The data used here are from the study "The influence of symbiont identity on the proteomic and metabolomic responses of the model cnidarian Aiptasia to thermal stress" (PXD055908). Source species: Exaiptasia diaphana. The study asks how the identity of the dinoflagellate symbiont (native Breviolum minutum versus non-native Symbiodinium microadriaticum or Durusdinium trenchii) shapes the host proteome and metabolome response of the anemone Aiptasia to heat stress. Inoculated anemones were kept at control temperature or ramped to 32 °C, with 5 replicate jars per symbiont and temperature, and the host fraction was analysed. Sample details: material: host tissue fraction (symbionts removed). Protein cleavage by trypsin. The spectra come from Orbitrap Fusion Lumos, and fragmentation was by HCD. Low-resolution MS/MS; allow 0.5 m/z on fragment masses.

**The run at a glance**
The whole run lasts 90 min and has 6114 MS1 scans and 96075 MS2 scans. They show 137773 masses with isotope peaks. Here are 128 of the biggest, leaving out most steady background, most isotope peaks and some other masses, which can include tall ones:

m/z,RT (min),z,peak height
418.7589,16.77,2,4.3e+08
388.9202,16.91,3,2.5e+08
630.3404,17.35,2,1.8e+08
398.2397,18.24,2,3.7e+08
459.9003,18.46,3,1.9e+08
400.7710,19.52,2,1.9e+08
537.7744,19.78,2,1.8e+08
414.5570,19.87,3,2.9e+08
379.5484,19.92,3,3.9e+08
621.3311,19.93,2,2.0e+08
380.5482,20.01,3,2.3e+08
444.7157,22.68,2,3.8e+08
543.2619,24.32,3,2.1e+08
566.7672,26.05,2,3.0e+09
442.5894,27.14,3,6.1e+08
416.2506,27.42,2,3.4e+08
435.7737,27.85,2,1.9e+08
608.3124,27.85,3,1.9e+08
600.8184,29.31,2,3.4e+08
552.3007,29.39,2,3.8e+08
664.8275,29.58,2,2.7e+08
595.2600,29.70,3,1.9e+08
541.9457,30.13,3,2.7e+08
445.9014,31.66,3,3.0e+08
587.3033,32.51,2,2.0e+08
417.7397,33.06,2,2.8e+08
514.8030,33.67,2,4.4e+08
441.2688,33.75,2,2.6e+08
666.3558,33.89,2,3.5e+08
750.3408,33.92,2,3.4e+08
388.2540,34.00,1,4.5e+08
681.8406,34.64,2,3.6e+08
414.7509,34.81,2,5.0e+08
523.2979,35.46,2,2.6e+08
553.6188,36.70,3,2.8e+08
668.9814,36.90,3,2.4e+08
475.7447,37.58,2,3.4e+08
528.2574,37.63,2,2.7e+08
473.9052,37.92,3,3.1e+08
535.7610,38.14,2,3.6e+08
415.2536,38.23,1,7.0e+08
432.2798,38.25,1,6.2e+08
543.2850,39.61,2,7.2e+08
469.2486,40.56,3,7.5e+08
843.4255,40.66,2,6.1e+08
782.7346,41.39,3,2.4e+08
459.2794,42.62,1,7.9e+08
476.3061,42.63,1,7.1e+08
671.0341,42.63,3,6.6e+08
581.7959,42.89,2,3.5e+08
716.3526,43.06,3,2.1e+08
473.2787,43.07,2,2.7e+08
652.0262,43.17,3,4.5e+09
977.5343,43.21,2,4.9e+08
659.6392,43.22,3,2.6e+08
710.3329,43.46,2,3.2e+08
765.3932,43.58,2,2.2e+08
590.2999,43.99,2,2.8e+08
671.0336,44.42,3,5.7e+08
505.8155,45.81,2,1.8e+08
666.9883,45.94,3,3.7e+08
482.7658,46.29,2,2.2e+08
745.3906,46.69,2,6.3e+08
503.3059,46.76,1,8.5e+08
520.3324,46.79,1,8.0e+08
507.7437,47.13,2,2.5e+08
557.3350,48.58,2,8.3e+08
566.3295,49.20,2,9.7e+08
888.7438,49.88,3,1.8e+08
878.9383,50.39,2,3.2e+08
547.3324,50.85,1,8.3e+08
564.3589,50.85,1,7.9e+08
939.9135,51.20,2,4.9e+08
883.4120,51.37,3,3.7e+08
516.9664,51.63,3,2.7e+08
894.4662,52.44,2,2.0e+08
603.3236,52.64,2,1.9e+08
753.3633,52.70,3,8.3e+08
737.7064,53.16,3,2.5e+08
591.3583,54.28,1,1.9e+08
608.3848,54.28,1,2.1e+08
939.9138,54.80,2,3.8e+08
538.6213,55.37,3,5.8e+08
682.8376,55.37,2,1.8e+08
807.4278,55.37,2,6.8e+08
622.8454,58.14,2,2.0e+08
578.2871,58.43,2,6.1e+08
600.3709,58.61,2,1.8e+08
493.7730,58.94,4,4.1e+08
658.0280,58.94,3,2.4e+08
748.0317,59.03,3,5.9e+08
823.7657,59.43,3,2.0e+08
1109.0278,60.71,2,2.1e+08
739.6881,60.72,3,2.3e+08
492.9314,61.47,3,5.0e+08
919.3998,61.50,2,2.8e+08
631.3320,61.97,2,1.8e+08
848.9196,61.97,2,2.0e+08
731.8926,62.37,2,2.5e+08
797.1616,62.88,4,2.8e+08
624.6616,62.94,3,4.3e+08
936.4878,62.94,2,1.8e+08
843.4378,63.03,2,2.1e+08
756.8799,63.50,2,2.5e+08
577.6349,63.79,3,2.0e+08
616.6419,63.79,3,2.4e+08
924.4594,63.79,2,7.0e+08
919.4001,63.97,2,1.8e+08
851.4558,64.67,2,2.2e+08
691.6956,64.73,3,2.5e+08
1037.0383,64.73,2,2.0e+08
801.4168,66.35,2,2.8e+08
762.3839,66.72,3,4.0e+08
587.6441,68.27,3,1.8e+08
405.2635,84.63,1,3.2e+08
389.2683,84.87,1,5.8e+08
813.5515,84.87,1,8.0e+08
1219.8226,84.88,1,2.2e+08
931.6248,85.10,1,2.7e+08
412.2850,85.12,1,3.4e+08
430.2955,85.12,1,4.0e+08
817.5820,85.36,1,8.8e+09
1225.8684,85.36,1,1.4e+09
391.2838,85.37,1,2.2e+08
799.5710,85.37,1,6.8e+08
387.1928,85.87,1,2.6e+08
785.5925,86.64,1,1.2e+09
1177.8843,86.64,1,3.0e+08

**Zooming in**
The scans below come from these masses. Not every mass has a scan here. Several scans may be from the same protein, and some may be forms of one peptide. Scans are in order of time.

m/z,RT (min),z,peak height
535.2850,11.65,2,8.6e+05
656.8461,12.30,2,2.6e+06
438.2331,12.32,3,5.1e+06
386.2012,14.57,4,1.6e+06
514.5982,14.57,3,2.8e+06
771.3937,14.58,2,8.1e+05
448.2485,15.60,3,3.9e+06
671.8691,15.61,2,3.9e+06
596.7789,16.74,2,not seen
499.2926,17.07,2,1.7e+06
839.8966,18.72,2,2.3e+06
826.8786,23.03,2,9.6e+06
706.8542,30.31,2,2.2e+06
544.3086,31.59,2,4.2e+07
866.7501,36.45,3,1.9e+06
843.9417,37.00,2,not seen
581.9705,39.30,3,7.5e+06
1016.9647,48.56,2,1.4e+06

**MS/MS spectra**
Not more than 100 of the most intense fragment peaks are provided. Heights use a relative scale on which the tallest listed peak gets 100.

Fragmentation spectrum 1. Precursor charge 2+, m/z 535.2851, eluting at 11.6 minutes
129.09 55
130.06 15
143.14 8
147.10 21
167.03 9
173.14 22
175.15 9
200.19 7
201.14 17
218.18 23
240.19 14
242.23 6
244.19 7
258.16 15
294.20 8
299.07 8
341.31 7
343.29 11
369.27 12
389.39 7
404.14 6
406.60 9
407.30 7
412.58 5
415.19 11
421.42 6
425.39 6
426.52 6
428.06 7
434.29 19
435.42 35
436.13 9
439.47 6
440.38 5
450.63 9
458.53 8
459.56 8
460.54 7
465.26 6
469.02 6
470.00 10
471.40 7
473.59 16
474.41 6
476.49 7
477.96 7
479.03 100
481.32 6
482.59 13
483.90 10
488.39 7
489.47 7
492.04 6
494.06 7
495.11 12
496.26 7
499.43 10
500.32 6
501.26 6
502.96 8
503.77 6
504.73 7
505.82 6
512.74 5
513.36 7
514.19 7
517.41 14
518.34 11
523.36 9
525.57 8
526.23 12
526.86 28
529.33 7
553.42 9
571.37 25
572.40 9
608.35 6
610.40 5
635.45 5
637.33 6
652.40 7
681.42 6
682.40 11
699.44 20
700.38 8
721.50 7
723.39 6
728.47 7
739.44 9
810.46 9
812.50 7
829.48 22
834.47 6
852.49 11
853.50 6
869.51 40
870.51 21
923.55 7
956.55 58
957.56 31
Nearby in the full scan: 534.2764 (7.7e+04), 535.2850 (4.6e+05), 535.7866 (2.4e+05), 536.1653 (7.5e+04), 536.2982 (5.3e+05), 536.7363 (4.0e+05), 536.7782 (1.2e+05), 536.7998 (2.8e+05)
Candidate: ISGLQHSEAK - almost certain, 99%
Peak annotations: y1 at 147.10; y2 at 218.18; y4 at 434.29; y5 at 571.37; y6 at 699.44; y7 at 812.50; y8 at 869.51; y8^2+ at 435.42; y9 at 956.55; y9^2+ at 479.03; b2 at 201.14; b3 at 258.16; b5 at 499.43; b7 at 723.39; b8 at 852.49; b9 at 923.55; y1-18 at 129.09; y2-18 at 200.19; y6-18 at 681.42; y6-17 at 682.40; b3-18 at 240.19; b5-18 at 481.32; b8-18 at 834.47; a2 at 173.14; a4 at 343.29; prec-18^2+ at 526.23; y5 M+1 at 572.40; y6 M+1 at 700.38; b8 M+1 at 853.50; y8 M+1 at 870.51; y9 M+1 at 957.56

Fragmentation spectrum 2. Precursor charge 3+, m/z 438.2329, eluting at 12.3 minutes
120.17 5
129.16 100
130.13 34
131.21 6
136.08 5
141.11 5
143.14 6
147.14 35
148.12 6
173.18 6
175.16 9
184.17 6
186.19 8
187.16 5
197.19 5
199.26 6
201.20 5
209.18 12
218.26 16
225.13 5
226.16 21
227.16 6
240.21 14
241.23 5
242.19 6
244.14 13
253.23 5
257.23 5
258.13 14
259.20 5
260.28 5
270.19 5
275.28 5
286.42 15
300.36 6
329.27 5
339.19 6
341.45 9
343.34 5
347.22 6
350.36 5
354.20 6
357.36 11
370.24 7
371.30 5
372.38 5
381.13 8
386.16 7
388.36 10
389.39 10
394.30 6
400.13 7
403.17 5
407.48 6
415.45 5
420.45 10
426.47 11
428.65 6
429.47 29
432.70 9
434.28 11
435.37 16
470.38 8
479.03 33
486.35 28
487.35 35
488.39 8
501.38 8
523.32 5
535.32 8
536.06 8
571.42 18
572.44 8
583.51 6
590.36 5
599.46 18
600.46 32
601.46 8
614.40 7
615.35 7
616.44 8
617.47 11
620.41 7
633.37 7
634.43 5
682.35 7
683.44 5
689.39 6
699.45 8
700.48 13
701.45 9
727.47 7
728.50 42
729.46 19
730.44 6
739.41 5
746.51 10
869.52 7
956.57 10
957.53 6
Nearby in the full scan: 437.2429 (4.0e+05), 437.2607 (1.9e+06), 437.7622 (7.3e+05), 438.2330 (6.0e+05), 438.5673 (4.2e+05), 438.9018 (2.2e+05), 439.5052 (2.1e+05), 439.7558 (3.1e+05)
Against scan 1, this peptide measures about 243.12 Da heavier. Shared peaks include scan 1's y2, y4, y5, y6, y8, y8^2+, y9 and y9^2+. Shifted by that mass: scan 1's b3 to 501.38 (b5 here).
Candidate: DKISGLQHSEAK - almost certain, 99%
Peak annotations: y1 at 147.14; y2 at 218.26; y3 at 347.22; y4 at 434.28; y5 at 571.42; y5^2+ at 286.42; y6 at 699.45; y6^2+ at 350.36; y8 at 869.52; y8^2+ at 435.37; y9 at 956.57; y9^2+ at 479.03; y11^2+ at 599.46; b2 at 244.14; b3 at 357.36; b5 at 501.38; b6 at 614.40; y1-18 at 129.16; y6-18^2+ at 341.45; b2-18 at 226.16; y8-18^2+ or b4-18 at 426.47; prec-18^3+ at 432.70; y5 M+1 at 572.44; y9 M+1 at 957.53

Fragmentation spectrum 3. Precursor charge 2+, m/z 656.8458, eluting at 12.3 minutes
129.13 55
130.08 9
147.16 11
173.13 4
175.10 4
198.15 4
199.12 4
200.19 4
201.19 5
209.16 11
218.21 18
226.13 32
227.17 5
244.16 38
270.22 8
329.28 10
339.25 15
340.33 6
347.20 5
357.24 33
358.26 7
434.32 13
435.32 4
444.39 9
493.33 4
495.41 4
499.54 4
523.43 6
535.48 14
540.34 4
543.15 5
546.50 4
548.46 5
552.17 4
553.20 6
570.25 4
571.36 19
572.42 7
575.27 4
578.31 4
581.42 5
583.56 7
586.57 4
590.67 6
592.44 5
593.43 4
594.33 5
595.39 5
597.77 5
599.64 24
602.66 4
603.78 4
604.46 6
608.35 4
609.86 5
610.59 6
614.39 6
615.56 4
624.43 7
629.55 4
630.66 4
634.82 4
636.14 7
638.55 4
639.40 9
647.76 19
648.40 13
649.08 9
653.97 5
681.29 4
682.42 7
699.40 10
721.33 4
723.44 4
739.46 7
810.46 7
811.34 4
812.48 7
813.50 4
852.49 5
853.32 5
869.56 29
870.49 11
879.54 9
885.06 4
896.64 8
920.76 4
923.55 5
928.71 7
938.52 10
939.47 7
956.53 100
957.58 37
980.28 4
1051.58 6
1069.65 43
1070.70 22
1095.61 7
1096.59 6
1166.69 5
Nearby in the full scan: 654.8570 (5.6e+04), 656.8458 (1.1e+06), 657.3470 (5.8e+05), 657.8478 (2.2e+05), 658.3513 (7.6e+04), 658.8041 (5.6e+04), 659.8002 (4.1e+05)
The same neutral mass as scan 2, at another charge and at about the same time. Shared peaks include that scan's y2, y3, y4, y5, y6, y8, y9 and y11^2+.
Candidate: DKISGLQHSEAK - almost certain, 99%
Peak annotations: y1 at 147.16; y2 at 218.21; y3 at 347.20; y4 at 434.32; y5 at 571.36; y6 at 699.40; y7 at 812.48; y8 at 869.56; y9 at 956.53; y10 at 1069.65; y10^2+ at 535.48; y11^2+ at 599.64; b2 at 244.16; b3 at 357.24; b4 at 444.39; b6 at 614.39; b8 at 879.54; b10 at 1095.61; b11 at 1166.69; y1-18 at 129.13; y2-18 at 200.19; y2-17 at 201.19; y6-18 at 681.29; y6-17 at 682.42; y8-17 at 852.49; y10-18 at 1051.58; b2-18 at 226.13; b3-18 at 339.25; a3 or y3-18 at 329.28; y9-18 or a9 at 938.52; prec-18^2+ at 647.76; b3 M+1 at 358.26; y5 M+1 at 572.42; y7 M+1 at 813.50; y8 M+1 at 870.49; y9 M+1 at 957.58; y10 M+1 at 1070.70; b10 M+1 at 1096.59

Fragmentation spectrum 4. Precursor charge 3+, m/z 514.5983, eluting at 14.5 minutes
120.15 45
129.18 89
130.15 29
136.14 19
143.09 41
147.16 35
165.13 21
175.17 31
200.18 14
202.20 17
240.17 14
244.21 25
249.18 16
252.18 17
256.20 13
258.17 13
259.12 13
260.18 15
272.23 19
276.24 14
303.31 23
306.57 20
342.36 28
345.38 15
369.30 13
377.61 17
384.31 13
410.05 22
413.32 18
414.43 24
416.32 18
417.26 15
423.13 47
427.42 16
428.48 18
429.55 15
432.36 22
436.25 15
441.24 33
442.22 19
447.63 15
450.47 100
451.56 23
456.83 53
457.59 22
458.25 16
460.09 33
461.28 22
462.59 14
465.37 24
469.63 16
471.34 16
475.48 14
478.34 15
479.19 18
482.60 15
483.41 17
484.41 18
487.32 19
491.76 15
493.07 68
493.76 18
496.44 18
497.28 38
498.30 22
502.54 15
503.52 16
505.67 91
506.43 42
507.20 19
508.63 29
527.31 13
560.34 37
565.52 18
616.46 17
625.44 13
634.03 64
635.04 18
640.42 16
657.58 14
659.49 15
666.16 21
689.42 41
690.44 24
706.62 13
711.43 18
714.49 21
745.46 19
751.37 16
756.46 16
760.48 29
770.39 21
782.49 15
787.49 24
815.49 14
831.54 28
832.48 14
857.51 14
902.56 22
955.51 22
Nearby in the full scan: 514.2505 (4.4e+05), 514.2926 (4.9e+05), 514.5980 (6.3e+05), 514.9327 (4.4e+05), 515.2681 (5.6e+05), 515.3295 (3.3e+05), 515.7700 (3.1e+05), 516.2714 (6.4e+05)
Candidate: FQHNLAAAEQEKR - almost certain, 99%
Peak annotations: y1 at 175.17; y2 at 303.31; y3 at 432.36; y4 at 560.34; y5 at 689.42; y6 at 760.48; y7 at 831.54; y7^2+ at 416.32; y8 at 902.56; y10^2+ at 565.52; y11^2+ at 634.03; y11^3+ at 423.13; b2 at 276.24; b3 at 413.32; b4 at 527.31; b5 at 640.42; b6 at 711.43; b7 at 782.49; b8^2+ at 427.42; b9^2+ at 491.76; b12^3+ at 456.83; b2-18 at 258.17; imm F at 120.15; y5 M+1 at 690.44; y7 M+1 at 832.48

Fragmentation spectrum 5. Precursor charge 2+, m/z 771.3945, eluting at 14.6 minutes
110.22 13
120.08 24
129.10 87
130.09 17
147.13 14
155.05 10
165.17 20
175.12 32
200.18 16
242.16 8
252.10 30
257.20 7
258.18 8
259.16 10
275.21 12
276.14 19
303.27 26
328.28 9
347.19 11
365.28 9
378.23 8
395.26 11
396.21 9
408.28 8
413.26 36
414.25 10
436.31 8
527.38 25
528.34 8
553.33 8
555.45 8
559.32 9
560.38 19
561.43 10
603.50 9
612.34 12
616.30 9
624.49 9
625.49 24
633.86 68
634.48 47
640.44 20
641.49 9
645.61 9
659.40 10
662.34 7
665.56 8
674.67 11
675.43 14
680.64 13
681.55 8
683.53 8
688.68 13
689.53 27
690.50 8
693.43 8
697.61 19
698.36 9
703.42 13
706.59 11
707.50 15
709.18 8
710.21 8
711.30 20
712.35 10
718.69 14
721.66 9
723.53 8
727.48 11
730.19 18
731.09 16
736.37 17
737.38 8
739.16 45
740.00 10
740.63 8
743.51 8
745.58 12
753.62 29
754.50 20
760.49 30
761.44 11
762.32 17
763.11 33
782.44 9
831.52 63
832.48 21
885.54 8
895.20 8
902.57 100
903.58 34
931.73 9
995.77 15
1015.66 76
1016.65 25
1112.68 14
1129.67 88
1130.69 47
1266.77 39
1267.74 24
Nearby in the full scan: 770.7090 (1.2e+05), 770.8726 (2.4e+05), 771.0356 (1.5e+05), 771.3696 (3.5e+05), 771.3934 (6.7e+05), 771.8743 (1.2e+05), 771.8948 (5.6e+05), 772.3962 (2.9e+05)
Same neutral mass as scan 4, at another charge and at about the same time. Recurring here: that scan's y1, y2, y4, y5, y6, y7, y8 and y11^2+.
Candidate: FQHNLAAAEQEKR - almost certain, 99%
Peak annotations: y1 at 175.12; y2 at 303.27; y4 at 560.38; y5 at 689.53; y6 at 760.49; y7 at 831.52; y8 at 902.57; y9 at 1015.66; y10 at 1129.67; y11 at 1266.77; y11^2+ at 633.86; b2 at 276.14; b3 at 413.26; b4 at 527.38; b5 at 640.44; b7 at 782.44; y6-17 at 743.51; y8-17 at 885.54; y10-17 at 1112.68; b2-18 at 258.18; b2-17 at 259.16; b3-18 at 395.26; b6-18 at 693.43; a6 at 683.53; imm H at 110.22; b3 M+1 at 414.25; b4 M+1 at 528.34; b5 M+1 at 641.49; y5 M+1 at 690.50; y6 M+1 at 761.44; y7 M+1 at 832.48; y8 M+1 at 903.58; y9 M+1 at 1016.65; y10 M+1 at 1130.69; y11 M+1 at 1267.74

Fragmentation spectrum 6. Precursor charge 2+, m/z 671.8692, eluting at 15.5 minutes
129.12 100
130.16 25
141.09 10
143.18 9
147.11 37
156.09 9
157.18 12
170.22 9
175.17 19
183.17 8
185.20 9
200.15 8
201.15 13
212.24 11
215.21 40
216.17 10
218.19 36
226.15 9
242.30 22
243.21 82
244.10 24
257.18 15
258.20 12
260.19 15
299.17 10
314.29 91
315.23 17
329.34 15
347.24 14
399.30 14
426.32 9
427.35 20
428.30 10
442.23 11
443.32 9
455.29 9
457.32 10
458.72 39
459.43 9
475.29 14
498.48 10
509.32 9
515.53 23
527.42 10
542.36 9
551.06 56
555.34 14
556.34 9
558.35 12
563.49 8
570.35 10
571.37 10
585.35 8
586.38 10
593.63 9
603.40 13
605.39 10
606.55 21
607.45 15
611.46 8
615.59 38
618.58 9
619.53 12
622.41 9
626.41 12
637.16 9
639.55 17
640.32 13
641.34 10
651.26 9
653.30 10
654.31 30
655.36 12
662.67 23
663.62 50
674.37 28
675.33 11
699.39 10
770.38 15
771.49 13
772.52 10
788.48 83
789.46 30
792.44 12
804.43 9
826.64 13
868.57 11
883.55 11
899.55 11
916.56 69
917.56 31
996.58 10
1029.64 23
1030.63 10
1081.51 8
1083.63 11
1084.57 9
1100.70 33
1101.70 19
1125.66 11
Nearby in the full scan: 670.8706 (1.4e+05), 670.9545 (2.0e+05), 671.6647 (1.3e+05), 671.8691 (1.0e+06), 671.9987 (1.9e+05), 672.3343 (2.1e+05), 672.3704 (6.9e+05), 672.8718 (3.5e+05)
Candidate: LEALKNAQQEAK - almost certain, 99%
Peak annotations: y1 at 147.11; y2 at 218.19; y3 at 347.24; y4 at 475.29; y5 at 603.40; y6 at 674.37; y7 at 788.48; y8 at 916.56; y8^2+ at 458.72; y9 at 1029.64; y9^2+ at 515.53; y10 at 1100.70; y10^2+ at 551.06; y11^2+ at 615.59; b2 at 243.21; b3 at 314.29; b4 at 427.35; b5 at 555.34; b8 at 868.57; b9 at 996.58; b10 at 1125.66; y1-18 at 129.12; y2-17 at 201.15; y4-18 at 457.32; y5-18 at 585.35; y5-17 at 586.38; y8-17 at 899.55; y10-17 at 1083.63; a2 at 215.21; a4 at 399.30; a5 at 527.42; y6 M+1 at 675.33; y7 M+1 at 789.46; y8 M+1 at 917.56; y9 M+1 at 1030.63; y10-17 M+1 at 1084.57; y10 M+1 at 1101.70

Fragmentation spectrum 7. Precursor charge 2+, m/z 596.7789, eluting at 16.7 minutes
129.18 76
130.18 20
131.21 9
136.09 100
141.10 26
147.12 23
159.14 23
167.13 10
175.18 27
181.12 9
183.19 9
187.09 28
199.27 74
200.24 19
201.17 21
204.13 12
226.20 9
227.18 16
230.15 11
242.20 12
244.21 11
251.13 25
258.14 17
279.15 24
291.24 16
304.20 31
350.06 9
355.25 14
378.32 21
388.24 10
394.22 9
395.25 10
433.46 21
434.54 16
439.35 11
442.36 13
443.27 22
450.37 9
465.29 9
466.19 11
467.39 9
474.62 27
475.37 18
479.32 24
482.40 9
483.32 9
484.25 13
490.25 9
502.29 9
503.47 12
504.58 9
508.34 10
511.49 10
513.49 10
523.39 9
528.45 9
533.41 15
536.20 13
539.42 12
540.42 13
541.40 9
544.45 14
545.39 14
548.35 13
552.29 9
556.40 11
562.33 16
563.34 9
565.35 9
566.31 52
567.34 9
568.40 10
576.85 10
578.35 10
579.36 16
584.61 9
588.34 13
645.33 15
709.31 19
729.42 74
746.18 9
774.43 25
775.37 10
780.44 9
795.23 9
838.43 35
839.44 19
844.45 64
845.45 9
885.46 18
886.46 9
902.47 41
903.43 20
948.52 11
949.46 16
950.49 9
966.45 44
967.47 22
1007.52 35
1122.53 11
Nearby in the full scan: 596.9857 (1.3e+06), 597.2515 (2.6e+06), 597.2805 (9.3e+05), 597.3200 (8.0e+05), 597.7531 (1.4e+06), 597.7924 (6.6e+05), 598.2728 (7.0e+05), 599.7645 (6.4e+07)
Candidate: LLQEM[+15.9949]EEER - almost certain, 99%
Peak annotations: y1 at 175.18; y2 at 304.20; y4 at 562.33; y5 at 709.31; y6 at 838.43; y7 at 966.45; y8^2+ at 540.42; b2 at 227.18; b3 at 355.25; y7-17 at 949.46; a2 at 199.27; y6 M+1 at 839.44; y7-17 M+1 at 950.49; y7 M+1 at 967.47

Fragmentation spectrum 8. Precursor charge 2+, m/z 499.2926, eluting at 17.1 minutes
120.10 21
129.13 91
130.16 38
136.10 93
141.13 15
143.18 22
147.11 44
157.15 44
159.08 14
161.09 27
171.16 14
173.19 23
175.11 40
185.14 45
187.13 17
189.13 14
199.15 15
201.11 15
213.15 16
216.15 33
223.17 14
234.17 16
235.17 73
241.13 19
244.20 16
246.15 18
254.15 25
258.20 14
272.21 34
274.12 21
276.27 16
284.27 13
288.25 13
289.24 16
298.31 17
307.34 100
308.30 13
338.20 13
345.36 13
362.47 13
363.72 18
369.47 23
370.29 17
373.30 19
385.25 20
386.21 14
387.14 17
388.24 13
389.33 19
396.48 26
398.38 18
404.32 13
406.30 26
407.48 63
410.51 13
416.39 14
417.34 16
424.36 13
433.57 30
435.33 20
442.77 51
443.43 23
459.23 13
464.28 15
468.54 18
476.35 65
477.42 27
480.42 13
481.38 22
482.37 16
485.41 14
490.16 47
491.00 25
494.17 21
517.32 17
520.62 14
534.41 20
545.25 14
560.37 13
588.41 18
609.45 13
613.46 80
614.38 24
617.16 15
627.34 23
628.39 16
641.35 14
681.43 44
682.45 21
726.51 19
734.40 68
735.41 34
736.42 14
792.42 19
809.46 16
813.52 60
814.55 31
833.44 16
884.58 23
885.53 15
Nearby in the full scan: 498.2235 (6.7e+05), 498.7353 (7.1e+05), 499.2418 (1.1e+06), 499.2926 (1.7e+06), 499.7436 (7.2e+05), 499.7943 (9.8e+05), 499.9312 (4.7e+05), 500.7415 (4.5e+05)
Candidate: LASLHSTLR - almost certain, 99%
Peak annotations: y1 at 175.11; y2 at 288.25; y3 at 389.33; y4 at 476.35; y5 at 613.46; y5^2+ at 307.34; y6 at 726.51; y7 at 813.52; y7^2+ at 407.48; y8 at 884.58; y8^2+ at 442.77; b2 at 185.14; b3 at 272.21; b4 at 385.25; b6 at 609.45; b3-18 at 254.15; a2 at 157.15; a3 at 244.20; prec-18^2+ at 490.16; y4 M+1 at 477.42; y5 M+1 at 614.38; y7 M+1 at 814.55; y8 M+1 at 885.53

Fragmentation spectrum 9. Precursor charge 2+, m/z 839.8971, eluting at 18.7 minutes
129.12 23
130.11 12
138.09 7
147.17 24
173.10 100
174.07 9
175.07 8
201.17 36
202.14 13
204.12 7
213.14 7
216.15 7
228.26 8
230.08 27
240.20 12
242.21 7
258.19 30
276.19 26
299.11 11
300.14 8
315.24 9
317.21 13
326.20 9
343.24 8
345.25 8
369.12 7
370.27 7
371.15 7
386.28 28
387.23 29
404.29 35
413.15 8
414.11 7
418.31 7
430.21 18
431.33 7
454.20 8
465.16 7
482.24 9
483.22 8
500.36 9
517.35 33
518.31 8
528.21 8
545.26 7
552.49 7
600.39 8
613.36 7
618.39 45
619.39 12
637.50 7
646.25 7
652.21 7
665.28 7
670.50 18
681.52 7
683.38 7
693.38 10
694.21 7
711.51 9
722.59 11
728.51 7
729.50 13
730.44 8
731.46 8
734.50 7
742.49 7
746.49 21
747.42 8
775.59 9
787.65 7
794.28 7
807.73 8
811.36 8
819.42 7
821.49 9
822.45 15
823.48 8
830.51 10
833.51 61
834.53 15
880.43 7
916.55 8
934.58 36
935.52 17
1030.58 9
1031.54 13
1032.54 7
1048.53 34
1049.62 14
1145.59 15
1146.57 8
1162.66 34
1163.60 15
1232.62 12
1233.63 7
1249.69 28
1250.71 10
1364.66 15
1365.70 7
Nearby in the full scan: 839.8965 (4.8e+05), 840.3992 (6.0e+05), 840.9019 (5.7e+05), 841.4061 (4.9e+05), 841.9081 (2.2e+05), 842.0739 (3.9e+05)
Candidate: SLNDSNNTSQTLQEK - almost certain, 99%
Peak annotations: y1 at 147.17; y2 at 276.19; y3 at 404.29; y4 at 517.35; y5 at 618.39; y6 at 746.49; y7 at 833.51; y8 at 934.58; y9 at 1048.53; y10 at 1162.66; y11 at 1249.69; y12 at 1364.66; b2 at 201.17; b3 at 315.24; b4 at 430.21; y1-18 at 129.12; y2-18 at 258.19; y3-18 at 386.28; y3-17 at 387.23; y5-18 at 600.39; y6-17 at 729.50; y9-18 at 1030.58; y9-17 at 1031.54; y11-17 at 1232.62; b4-17 at 413.15; b6-18 at 613.36; a2 at 173.10; y4-17 or b5-17 at 500.36; y10-17 or b11-17 at 1145.59; b4 M+1 at 431.33; y4 M+1 at 518.31; y5 M+1 at 619.39; y6-17 M+1 at 730.44; y6 M+1 at 747.42; y7 M+1 at 834.53; y8 M+1 at 935.52; y9-17 M+1 at 1032.54; y9 M+1 at 1049.62; y10 M+1 at 1163.60; y11-17 M+1 at 1233.63; y11 M+1 at 1250.71; y12 M+1 at 1365.70

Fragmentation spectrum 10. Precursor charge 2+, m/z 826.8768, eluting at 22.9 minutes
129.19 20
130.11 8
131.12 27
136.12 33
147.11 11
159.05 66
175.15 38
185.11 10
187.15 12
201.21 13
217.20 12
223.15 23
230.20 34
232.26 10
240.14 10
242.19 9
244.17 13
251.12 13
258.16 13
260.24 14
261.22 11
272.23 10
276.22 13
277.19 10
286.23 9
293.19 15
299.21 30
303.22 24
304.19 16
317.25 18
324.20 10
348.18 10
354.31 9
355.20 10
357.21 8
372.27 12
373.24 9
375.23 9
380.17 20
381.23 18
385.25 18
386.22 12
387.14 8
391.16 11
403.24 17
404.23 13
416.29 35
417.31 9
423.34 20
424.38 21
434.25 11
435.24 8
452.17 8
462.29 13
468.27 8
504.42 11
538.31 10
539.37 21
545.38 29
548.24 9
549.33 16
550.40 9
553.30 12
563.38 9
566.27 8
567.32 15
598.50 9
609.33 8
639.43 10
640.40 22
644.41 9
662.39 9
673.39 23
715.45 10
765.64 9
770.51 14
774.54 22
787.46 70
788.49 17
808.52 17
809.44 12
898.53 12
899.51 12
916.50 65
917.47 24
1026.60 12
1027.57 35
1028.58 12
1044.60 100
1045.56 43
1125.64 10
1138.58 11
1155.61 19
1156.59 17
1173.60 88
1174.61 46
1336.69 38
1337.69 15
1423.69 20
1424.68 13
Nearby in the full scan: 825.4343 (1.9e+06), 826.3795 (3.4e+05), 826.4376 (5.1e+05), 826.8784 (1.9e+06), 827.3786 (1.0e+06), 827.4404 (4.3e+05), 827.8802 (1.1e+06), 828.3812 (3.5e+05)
Candidate: SAASYEQENQELQR - almost certain, 99%
Peak annotations: y1 at 175.15; y2 at 303.22; y3 at 416.29; y4 at 545.38; y5 at 673.39; y6 at 787.46; y7 at 916.50; y8 at 1044.60; y9 at 1173.60; y10 at 1336.69; y11 at 1423.69; b2 at 159.05; b3 at 230.20; b4 at 317.25; b6 at 609.33; y2-17 at 286.23; y8-17 at 1027.57; y9-18 at 1155.61; b4-18 at 299.21; b5-18 at 462.29; a2 at 131.12; a5 at 452.17; imm Y at 136.12; y3 M+1 at 417.31; y6 M+1 at 788.49; y7 M+1 at 917.47; y8-17 M+1 at 1028.58; y8 M+1 at 1045.56; y9 M+1 at 1174.61; y10 M+1 at 1337.69; y11 M+1 at 1424.68

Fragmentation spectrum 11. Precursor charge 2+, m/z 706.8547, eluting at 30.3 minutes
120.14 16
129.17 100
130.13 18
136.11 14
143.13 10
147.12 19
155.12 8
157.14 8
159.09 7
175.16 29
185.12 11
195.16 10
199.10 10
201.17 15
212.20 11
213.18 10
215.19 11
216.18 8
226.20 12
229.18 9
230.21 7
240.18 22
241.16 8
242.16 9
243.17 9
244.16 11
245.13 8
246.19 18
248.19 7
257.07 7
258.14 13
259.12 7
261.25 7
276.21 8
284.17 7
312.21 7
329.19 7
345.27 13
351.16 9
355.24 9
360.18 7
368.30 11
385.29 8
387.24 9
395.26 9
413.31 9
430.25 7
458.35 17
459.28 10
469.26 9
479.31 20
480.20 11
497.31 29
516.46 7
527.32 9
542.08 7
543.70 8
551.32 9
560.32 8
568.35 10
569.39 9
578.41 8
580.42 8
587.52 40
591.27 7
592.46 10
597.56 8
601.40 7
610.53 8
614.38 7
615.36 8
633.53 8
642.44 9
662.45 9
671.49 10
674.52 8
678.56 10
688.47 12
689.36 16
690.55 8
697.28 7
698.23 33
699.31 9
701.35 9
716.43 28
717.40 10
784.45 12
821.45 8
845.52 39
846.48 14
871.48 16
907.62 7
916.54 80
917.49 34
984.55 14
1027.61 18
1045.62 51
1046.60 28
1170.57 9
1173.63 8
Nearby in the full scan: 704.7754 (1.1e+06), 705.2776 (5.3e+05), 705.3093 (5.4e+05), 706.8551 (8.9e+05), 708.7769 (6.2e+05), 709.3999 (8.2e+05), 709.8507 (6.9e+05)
Candidate: [-17.0265]-QQKEAEEELVAR - almost certain, 99%
Peak annotations: y1 at 175.16; y2 at 246.19; y3 at 345.27; y4 at 458.35; y6 at 716.43; y7 at 845.52; y8 at 916.54; y9 at 1045.62; y10 at 1173.63; b2 at 240.18; b3 at 368.30; b4 at 497.31; b5 at 568.35; b6 at 697.28; y1-18 at 157.14; y2-17 at 229.18; y9-18 at 1027.61; y10-18^2+ at 578.41; b3-17 at 351.16; b4-18 at 479.31; b5-17 at 551.32; a2 at 212.20; a4 at 469.26; y5 or y10^2+ at 587.52; prec-18^2+ at 698.23; y6 M+1 at 717.40; y7 M+1 at 846.48; y8 M+1 at 917.49; y9 M+1 at 1046.60

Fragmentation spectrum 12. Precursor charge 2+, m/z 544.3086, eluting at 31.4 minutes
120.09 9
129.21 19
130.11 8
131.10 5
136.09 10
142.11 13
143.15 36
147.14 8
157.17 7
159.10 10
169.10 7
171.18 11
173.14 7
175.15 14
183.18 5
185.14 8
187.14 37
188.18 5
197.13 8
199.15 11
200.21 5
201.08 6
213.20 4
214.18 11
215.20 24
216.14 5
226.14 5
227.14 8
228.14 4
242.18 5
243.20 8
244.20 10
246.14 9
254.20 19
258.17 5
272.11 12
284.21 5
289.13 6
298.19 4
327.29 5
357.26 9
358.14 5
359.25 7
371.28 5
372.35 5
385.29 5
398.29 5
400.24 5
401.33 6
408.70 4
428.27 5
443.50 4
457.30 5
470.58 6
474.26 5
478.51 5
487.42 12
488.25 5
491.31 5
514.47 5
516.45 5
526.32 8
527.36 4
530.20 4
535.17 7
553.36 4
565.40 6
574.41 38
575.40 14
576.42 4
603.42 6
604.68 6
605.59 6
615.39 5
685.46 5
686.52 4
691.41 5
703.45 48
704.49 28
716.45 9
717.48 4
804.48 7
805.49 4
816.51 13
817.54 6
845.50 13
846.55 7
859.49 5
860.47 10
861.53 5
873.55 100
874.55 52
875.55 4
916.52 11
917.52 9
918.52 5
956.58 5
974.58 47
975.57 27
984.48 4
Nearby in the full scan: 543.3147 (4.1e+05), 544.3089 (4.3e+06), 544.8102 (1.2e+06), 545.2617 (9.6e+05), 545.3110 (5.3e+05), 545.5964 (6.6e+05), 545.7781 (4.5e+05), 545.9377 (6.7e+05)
Candidate: ITGLESQLAR - almost certain, 99%
Peak annotations: y1 at 175.15; y2 at 246.14; y3 at 359.25; y4 at 487.42; y5 at 574.41; y6 at 703.45; y7 at 816.51; y8 at 873.55; y9 at 974.58; b2 at 215.20; b3 at 272.11; b4 at 385.29; b5 at 514.47; y1-18 at 157.17; y6-18 at 685.46; y9-18 at 956.58; b2-18 at 197.13; b3-18 at 254.20; a2 at 187.14; a3 at 244.20; a4 at 357.26; y5 M+1 at 575.40; y6 M+1 at 704.49; y7 M+1 at 817.54; y8 M+1 at 874.55; y9 M+1 at 975.57

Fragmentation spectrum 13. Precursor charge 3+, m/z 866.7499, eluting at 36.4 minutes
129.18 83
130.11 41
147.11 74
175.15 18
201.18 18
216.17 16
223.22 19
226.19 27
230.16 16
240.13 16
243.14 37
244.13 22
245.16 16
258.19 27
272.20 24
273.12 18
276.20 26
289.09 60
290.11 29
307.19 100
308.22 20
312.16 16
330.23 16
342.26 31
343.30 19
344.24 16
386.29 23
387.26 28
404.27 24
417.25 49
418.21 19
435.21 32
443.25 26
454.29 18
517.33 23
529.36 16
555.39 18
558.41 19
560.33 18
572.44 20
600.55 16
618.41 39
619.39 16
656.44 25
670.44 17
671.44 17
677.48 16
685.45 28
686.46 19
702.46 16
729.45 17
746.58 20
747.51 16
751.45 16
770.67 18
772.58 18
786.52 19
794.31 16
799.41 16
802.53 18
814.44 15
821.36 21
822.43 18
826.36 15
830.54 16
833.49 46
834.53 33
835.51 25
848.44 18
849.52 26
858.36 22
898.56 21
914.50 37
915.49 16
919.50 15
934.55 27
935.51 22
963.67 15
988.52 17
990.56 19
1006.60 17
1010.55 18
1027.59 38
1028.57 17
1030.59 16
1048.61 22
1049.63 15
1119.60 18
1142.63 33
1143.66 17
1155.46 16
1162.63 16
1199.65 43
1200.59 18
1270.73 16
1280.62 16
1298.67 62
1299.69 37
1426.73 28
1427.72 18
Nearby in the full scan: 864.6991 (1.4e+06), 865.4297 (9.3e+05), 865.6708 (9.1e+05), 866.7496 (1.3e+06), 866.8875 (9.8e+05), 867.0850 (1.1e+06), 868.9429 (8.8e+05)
Candidate: NKVTELSM[+15.9949]SLNDSNNTSQTLQEK via the M+1 peak - almost certain, 99%
Peak annotations: y1 at 147.11; y2 at 276.20; y3 at 404.27; y4 at 517.33; y5 at 618.41; y6 at 746.58; y7 at 833.49; y7^2+ at 417.25; y8 at 934.55; y9 at 1048.61; y10 at 1162.63; b2 at 243.14; b3 at 342.26; b4 at 443.25; b5 at 572.44; b6 at 685.45; b7 at 772.58; b8 at 919.50; b9 at 1006.60; b10 at 1119.60; b10^2+ at 560.33; b18^2+ at 990.56; y1-18 at 129.18; y2-18 at 258.19; y3-18 at 386.29; y6-17 at 729.45; y9-18 at 1030.59; b2-17 at 226.19; b9-18 at 988.52; y5 M+1 at 619.39; y9 M+1 at 1049.63

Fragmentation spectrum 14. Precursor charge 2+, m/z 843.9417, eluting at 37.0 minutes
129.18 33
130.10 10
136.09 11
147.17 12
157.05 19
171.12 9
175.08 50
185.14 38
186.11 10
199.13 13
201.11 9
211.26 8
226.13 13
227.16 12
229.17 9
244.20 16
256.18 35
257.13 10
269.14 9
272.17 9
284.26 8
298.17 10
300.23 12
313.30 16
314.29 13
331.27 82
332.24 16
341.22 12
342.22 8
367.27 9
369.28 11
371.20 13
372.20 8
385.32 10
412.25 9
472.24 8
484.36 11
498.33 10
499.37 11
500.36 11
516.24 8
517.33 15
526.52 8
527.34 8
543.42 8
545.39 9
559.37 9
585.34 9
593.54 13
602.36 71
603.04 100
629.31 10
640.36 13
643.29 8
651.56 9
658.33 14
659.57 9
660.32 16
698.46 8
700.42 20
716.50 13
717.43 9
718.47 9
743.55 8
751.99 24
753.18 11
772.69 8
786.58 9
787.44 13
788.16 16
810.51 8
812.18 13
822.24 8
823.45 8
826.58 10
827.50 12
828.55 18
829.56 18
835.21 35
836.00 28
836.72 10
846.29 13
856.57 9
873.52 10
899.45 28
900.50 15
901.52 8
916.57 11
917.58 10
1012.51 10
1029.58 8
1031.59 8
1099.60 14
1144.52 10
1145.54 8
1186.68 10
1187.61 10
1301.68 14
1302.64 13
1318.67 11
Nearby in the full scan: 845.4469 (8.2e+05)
Candidate: IAALDSSLAQAEADRR - almost certain, 99%
Peak annotations: y1 at 175.08; y2 at 331.27; y4 at 517.33; y8 at 916.57; y9 at 1029.58; y11^2+ at 602.36; y12 at 1318.67; y13^2+ at 716.50; y14^2+ at 751.99; y15^2+ at 787.44; b2 at 185.14; b3 at 256.18; b4 at 369.28; b5 at 484.36; b7 at 658.33; y5-17 at 629.31; y8-17 at 899.45; y9-17 at 1012.51; y10-17 at 1099.60; b7-18 at 640.36; a4 at 341.22; a6 at 543.42; a2 or y1-18 at 157.05; prec-18^2+ at 835.21; y8-17 M+1 at 900.50

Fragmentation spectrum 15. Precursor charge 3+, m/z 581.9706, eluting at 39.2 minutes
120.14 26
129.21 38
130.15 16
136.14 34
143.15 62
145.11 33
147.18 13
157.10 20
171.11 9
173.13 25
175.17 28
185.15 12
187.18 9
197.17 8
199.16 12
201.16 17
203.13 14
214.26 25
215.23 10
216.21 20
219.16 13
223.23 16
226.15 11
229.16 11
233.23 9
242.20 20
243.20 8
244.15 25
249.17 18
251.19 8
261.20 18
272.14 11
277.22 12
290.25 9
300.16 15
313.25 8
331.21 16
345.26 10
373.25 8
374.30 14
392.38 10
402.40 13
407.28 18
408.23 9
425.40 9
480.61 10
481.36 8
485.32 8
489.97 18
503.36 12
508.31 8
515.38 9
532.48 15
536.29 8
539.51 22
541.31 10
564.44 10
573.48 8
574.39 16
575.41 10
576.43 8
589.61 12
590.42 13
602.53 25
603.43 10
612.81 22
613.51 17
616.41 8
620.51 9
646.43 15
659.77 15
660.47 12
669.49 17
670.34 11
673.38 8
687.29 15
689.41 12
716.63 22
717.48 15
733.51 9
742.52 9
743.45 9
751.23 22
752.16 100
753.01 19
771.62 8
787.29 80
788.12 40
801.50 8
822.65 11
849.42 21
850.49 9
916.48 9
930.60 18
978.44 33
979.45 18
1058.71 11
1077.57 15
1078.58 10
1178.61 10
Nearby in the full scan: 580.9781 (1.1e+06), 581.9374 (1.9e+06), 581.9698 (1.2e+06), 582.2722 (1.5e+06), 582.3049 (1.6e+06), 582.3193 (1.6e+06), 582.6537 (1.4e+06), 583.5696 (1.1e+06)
Compared with scan 14, the neutral mass is about 57.02 Da heavier. Shared peaks include scan 14's y1, y2, y8, y11^2+, y13^2+, y14^2+ and y15^2+. Shifted by that mass: that scan's b2 to 242.20, b5 to 541.31.
Candidate: [+57.0215]-IAALDSSLAQAEADRR - more likely than not, 80%; or another sequence or form - less likely, 20%
Peak annotations: y1 at 175.17; y2 at 331.21; y5 at 646.43; y8 at 916.48; y9^2+ at 515.38; y11^2+ at 602.53; y12^2+ at 659.77; y13^2+ at 716.63; y14^2+ at 752.16; y15^2+ at 787.29; b1 at 171.11; b2 at 242.20; b5 at 541.31; a1 at 143.15

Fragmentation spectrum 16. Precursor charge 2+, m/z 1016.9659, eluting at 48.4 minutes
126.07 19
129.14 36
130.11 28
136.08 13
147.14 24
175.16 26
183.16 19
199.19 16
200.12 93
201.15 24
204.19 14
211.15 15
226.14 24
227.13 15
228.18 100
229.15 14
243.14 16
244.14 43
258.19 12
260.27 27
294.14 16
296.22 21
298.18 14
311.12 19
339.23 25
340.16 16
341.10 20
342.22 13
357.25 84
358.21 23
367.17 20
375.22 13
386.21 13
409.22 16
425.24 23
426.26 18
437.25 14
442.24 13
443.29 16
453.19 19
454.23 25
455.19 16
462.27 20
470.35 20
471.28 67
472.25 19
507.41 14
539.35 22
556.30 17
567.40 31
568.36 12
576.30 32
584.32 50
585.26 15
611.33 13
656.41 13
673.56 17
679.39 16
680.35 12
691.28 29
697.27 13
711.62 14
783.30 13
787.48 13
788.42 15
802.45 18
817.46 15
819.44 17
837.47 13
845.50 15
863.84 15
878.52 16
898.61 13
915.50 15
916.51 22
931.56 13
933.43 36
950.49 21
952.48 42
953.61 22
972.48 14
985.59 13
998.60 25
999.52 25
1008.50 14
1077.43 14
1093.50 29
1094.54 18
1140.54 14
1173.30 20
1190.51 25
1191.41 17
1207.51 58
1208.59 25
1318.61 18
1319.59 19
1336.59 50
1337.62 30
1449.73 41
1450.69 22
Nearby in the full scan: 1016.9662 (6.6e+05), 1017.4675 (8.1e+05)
Candidate: NLENIIENC[+57.0215]NQDNSDLK - almost certain, 99%
Peak annotations: y1 at 147.14; y2 at 260.27; y3 at 375.22; y4 at 462.27; y5 at 576.30; y6 at 691.28; y7 at 819.44; y8 at 933.43; y9 at 1093.50; y10 at 1207.51; y11 at 1336.59; y12 at 1449.73; b2 at 228.18; b3 at 357.25; b4 at 471.28; b5 at 584.32; y1-18 at 129.14; y8-18 at 915.50; y10-17 at 1190.51; y11-18 at 1318.61; y11-17 at 1319.59; b2-17 at 211.15; b3-18 at 339.23; b4-18 at 453.19; b4-17 at 454.23; b5-17 at 567.40; b6-18 at 679.39; a2 at 200.12; a4 at 443.29; a5 at 556.30; b4 M+1 at 472.25; b5-17 M+1 at 568.36; b5 M+1 at 585.26; y9 M+1 at 1094.54; y10-17 M+1 at 1191.41; y10 M+1 at 1208.59; y11 M+1 at 1337.62; y12 M+1 at 1450.69

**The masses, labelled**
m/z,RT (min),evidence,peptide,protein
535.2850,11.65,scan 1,ISGLQHSEAK,Rootletin-like coiled-coil domain-containing protein (A0A913X998)
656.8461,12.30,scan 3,DKISGLQHSEAK,Rootletin-like coiled-coil domain-containing protein (A0A913X998)
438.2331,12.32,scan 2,DKISGLQHSEAK,Rootletin-like coiled-coil domain-containing protein (A0A913X998)
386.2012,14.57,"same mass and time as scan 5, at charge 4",FQHNLAAAEQEKR,Rootletin-like coiled-coil domain-containing protein (A0A913X998)
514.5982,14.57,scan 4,FQHNLAAAEQEKR,Rootletin-like coiled-coil domain-containing protein (A0A913X998)
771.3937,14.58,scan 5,FQHNLAAAEQEKR,Rootletin-like coiled-coil domain-containing protein (A0A913X998)
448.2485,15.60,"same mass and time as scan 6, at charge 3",LEALKNAQQEAK,Rootletin-like coiled-coil domain-containing protein (A0A913X998)
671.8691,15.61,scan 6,LEALKNAQQEAK,Rootletin-like coiled-coil domain-containing protein (A0A913X998)
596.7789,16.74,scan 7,LLQEM[+15.9949]EEER,Rootletin-like coiled-coil domain-containing protein (A0A913X998)
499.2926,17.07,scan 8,LASLHSTLR,Rootletin-like coiled-coil domain-containing protein (A0A913X998)
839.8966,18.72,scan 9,SLNDSNNTSQTLQEK,Rootletin-like coiled-coil domain-containing protein (A0A913X998)
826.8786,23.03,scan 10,SAASYEQENQELQR,Rootletin-like coiled-coil domain-containing protein (A0A913X998)
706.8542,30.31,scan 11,[-17.0265]-QQKEAEEELVAR,Rootletin-like coiled-coil domain-containing protein (A0A913X998)
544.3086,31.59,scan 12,ITGLESQLAR,Rootletin-like coiled-coil domain-containing protein (A0A913X998)
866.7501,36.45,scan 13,NKVTELSM[+15.9949]SLNDSNNTSQTLQEK via the M+1 peak,Rootletin-like coiled-coil domain-containing protein (A0A913X998)
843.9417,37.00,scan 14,IAALDSSLAQAEADRR,Rootletin-like coiled-coil domain-containing protein (A0A913X998)
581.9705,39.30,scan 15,[+57.0215]-IAALDSSLAQAEADRR (uncertain),"Rootletin-like coiled-coil domain-containing protein (A0A913X998), if the peptide is right"
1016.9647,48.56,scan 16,NLENIIENC[+57.0215]NQDNSDLK,Rootletin-like coiled-coil domain-containing protein (A0A913X998)

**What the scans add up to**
- Scans 1, 2, 3, 4, 5, 6, 7, 8, 9, 10, 11, 12, 13, 14 and 16: 13 peptides of Rootletin-like coiled-coil domain-containing protein (A0A913X998). These scans cover residues 1427-1443, 1453-1462, 1474-1482, 1592-1600, 1656-1671, 1675-1686, 1780-1802, 1824-1835, 1875-1886, 1904-1916 and 1963-1976 of its 2159 residues. Scan 15 may belong here too.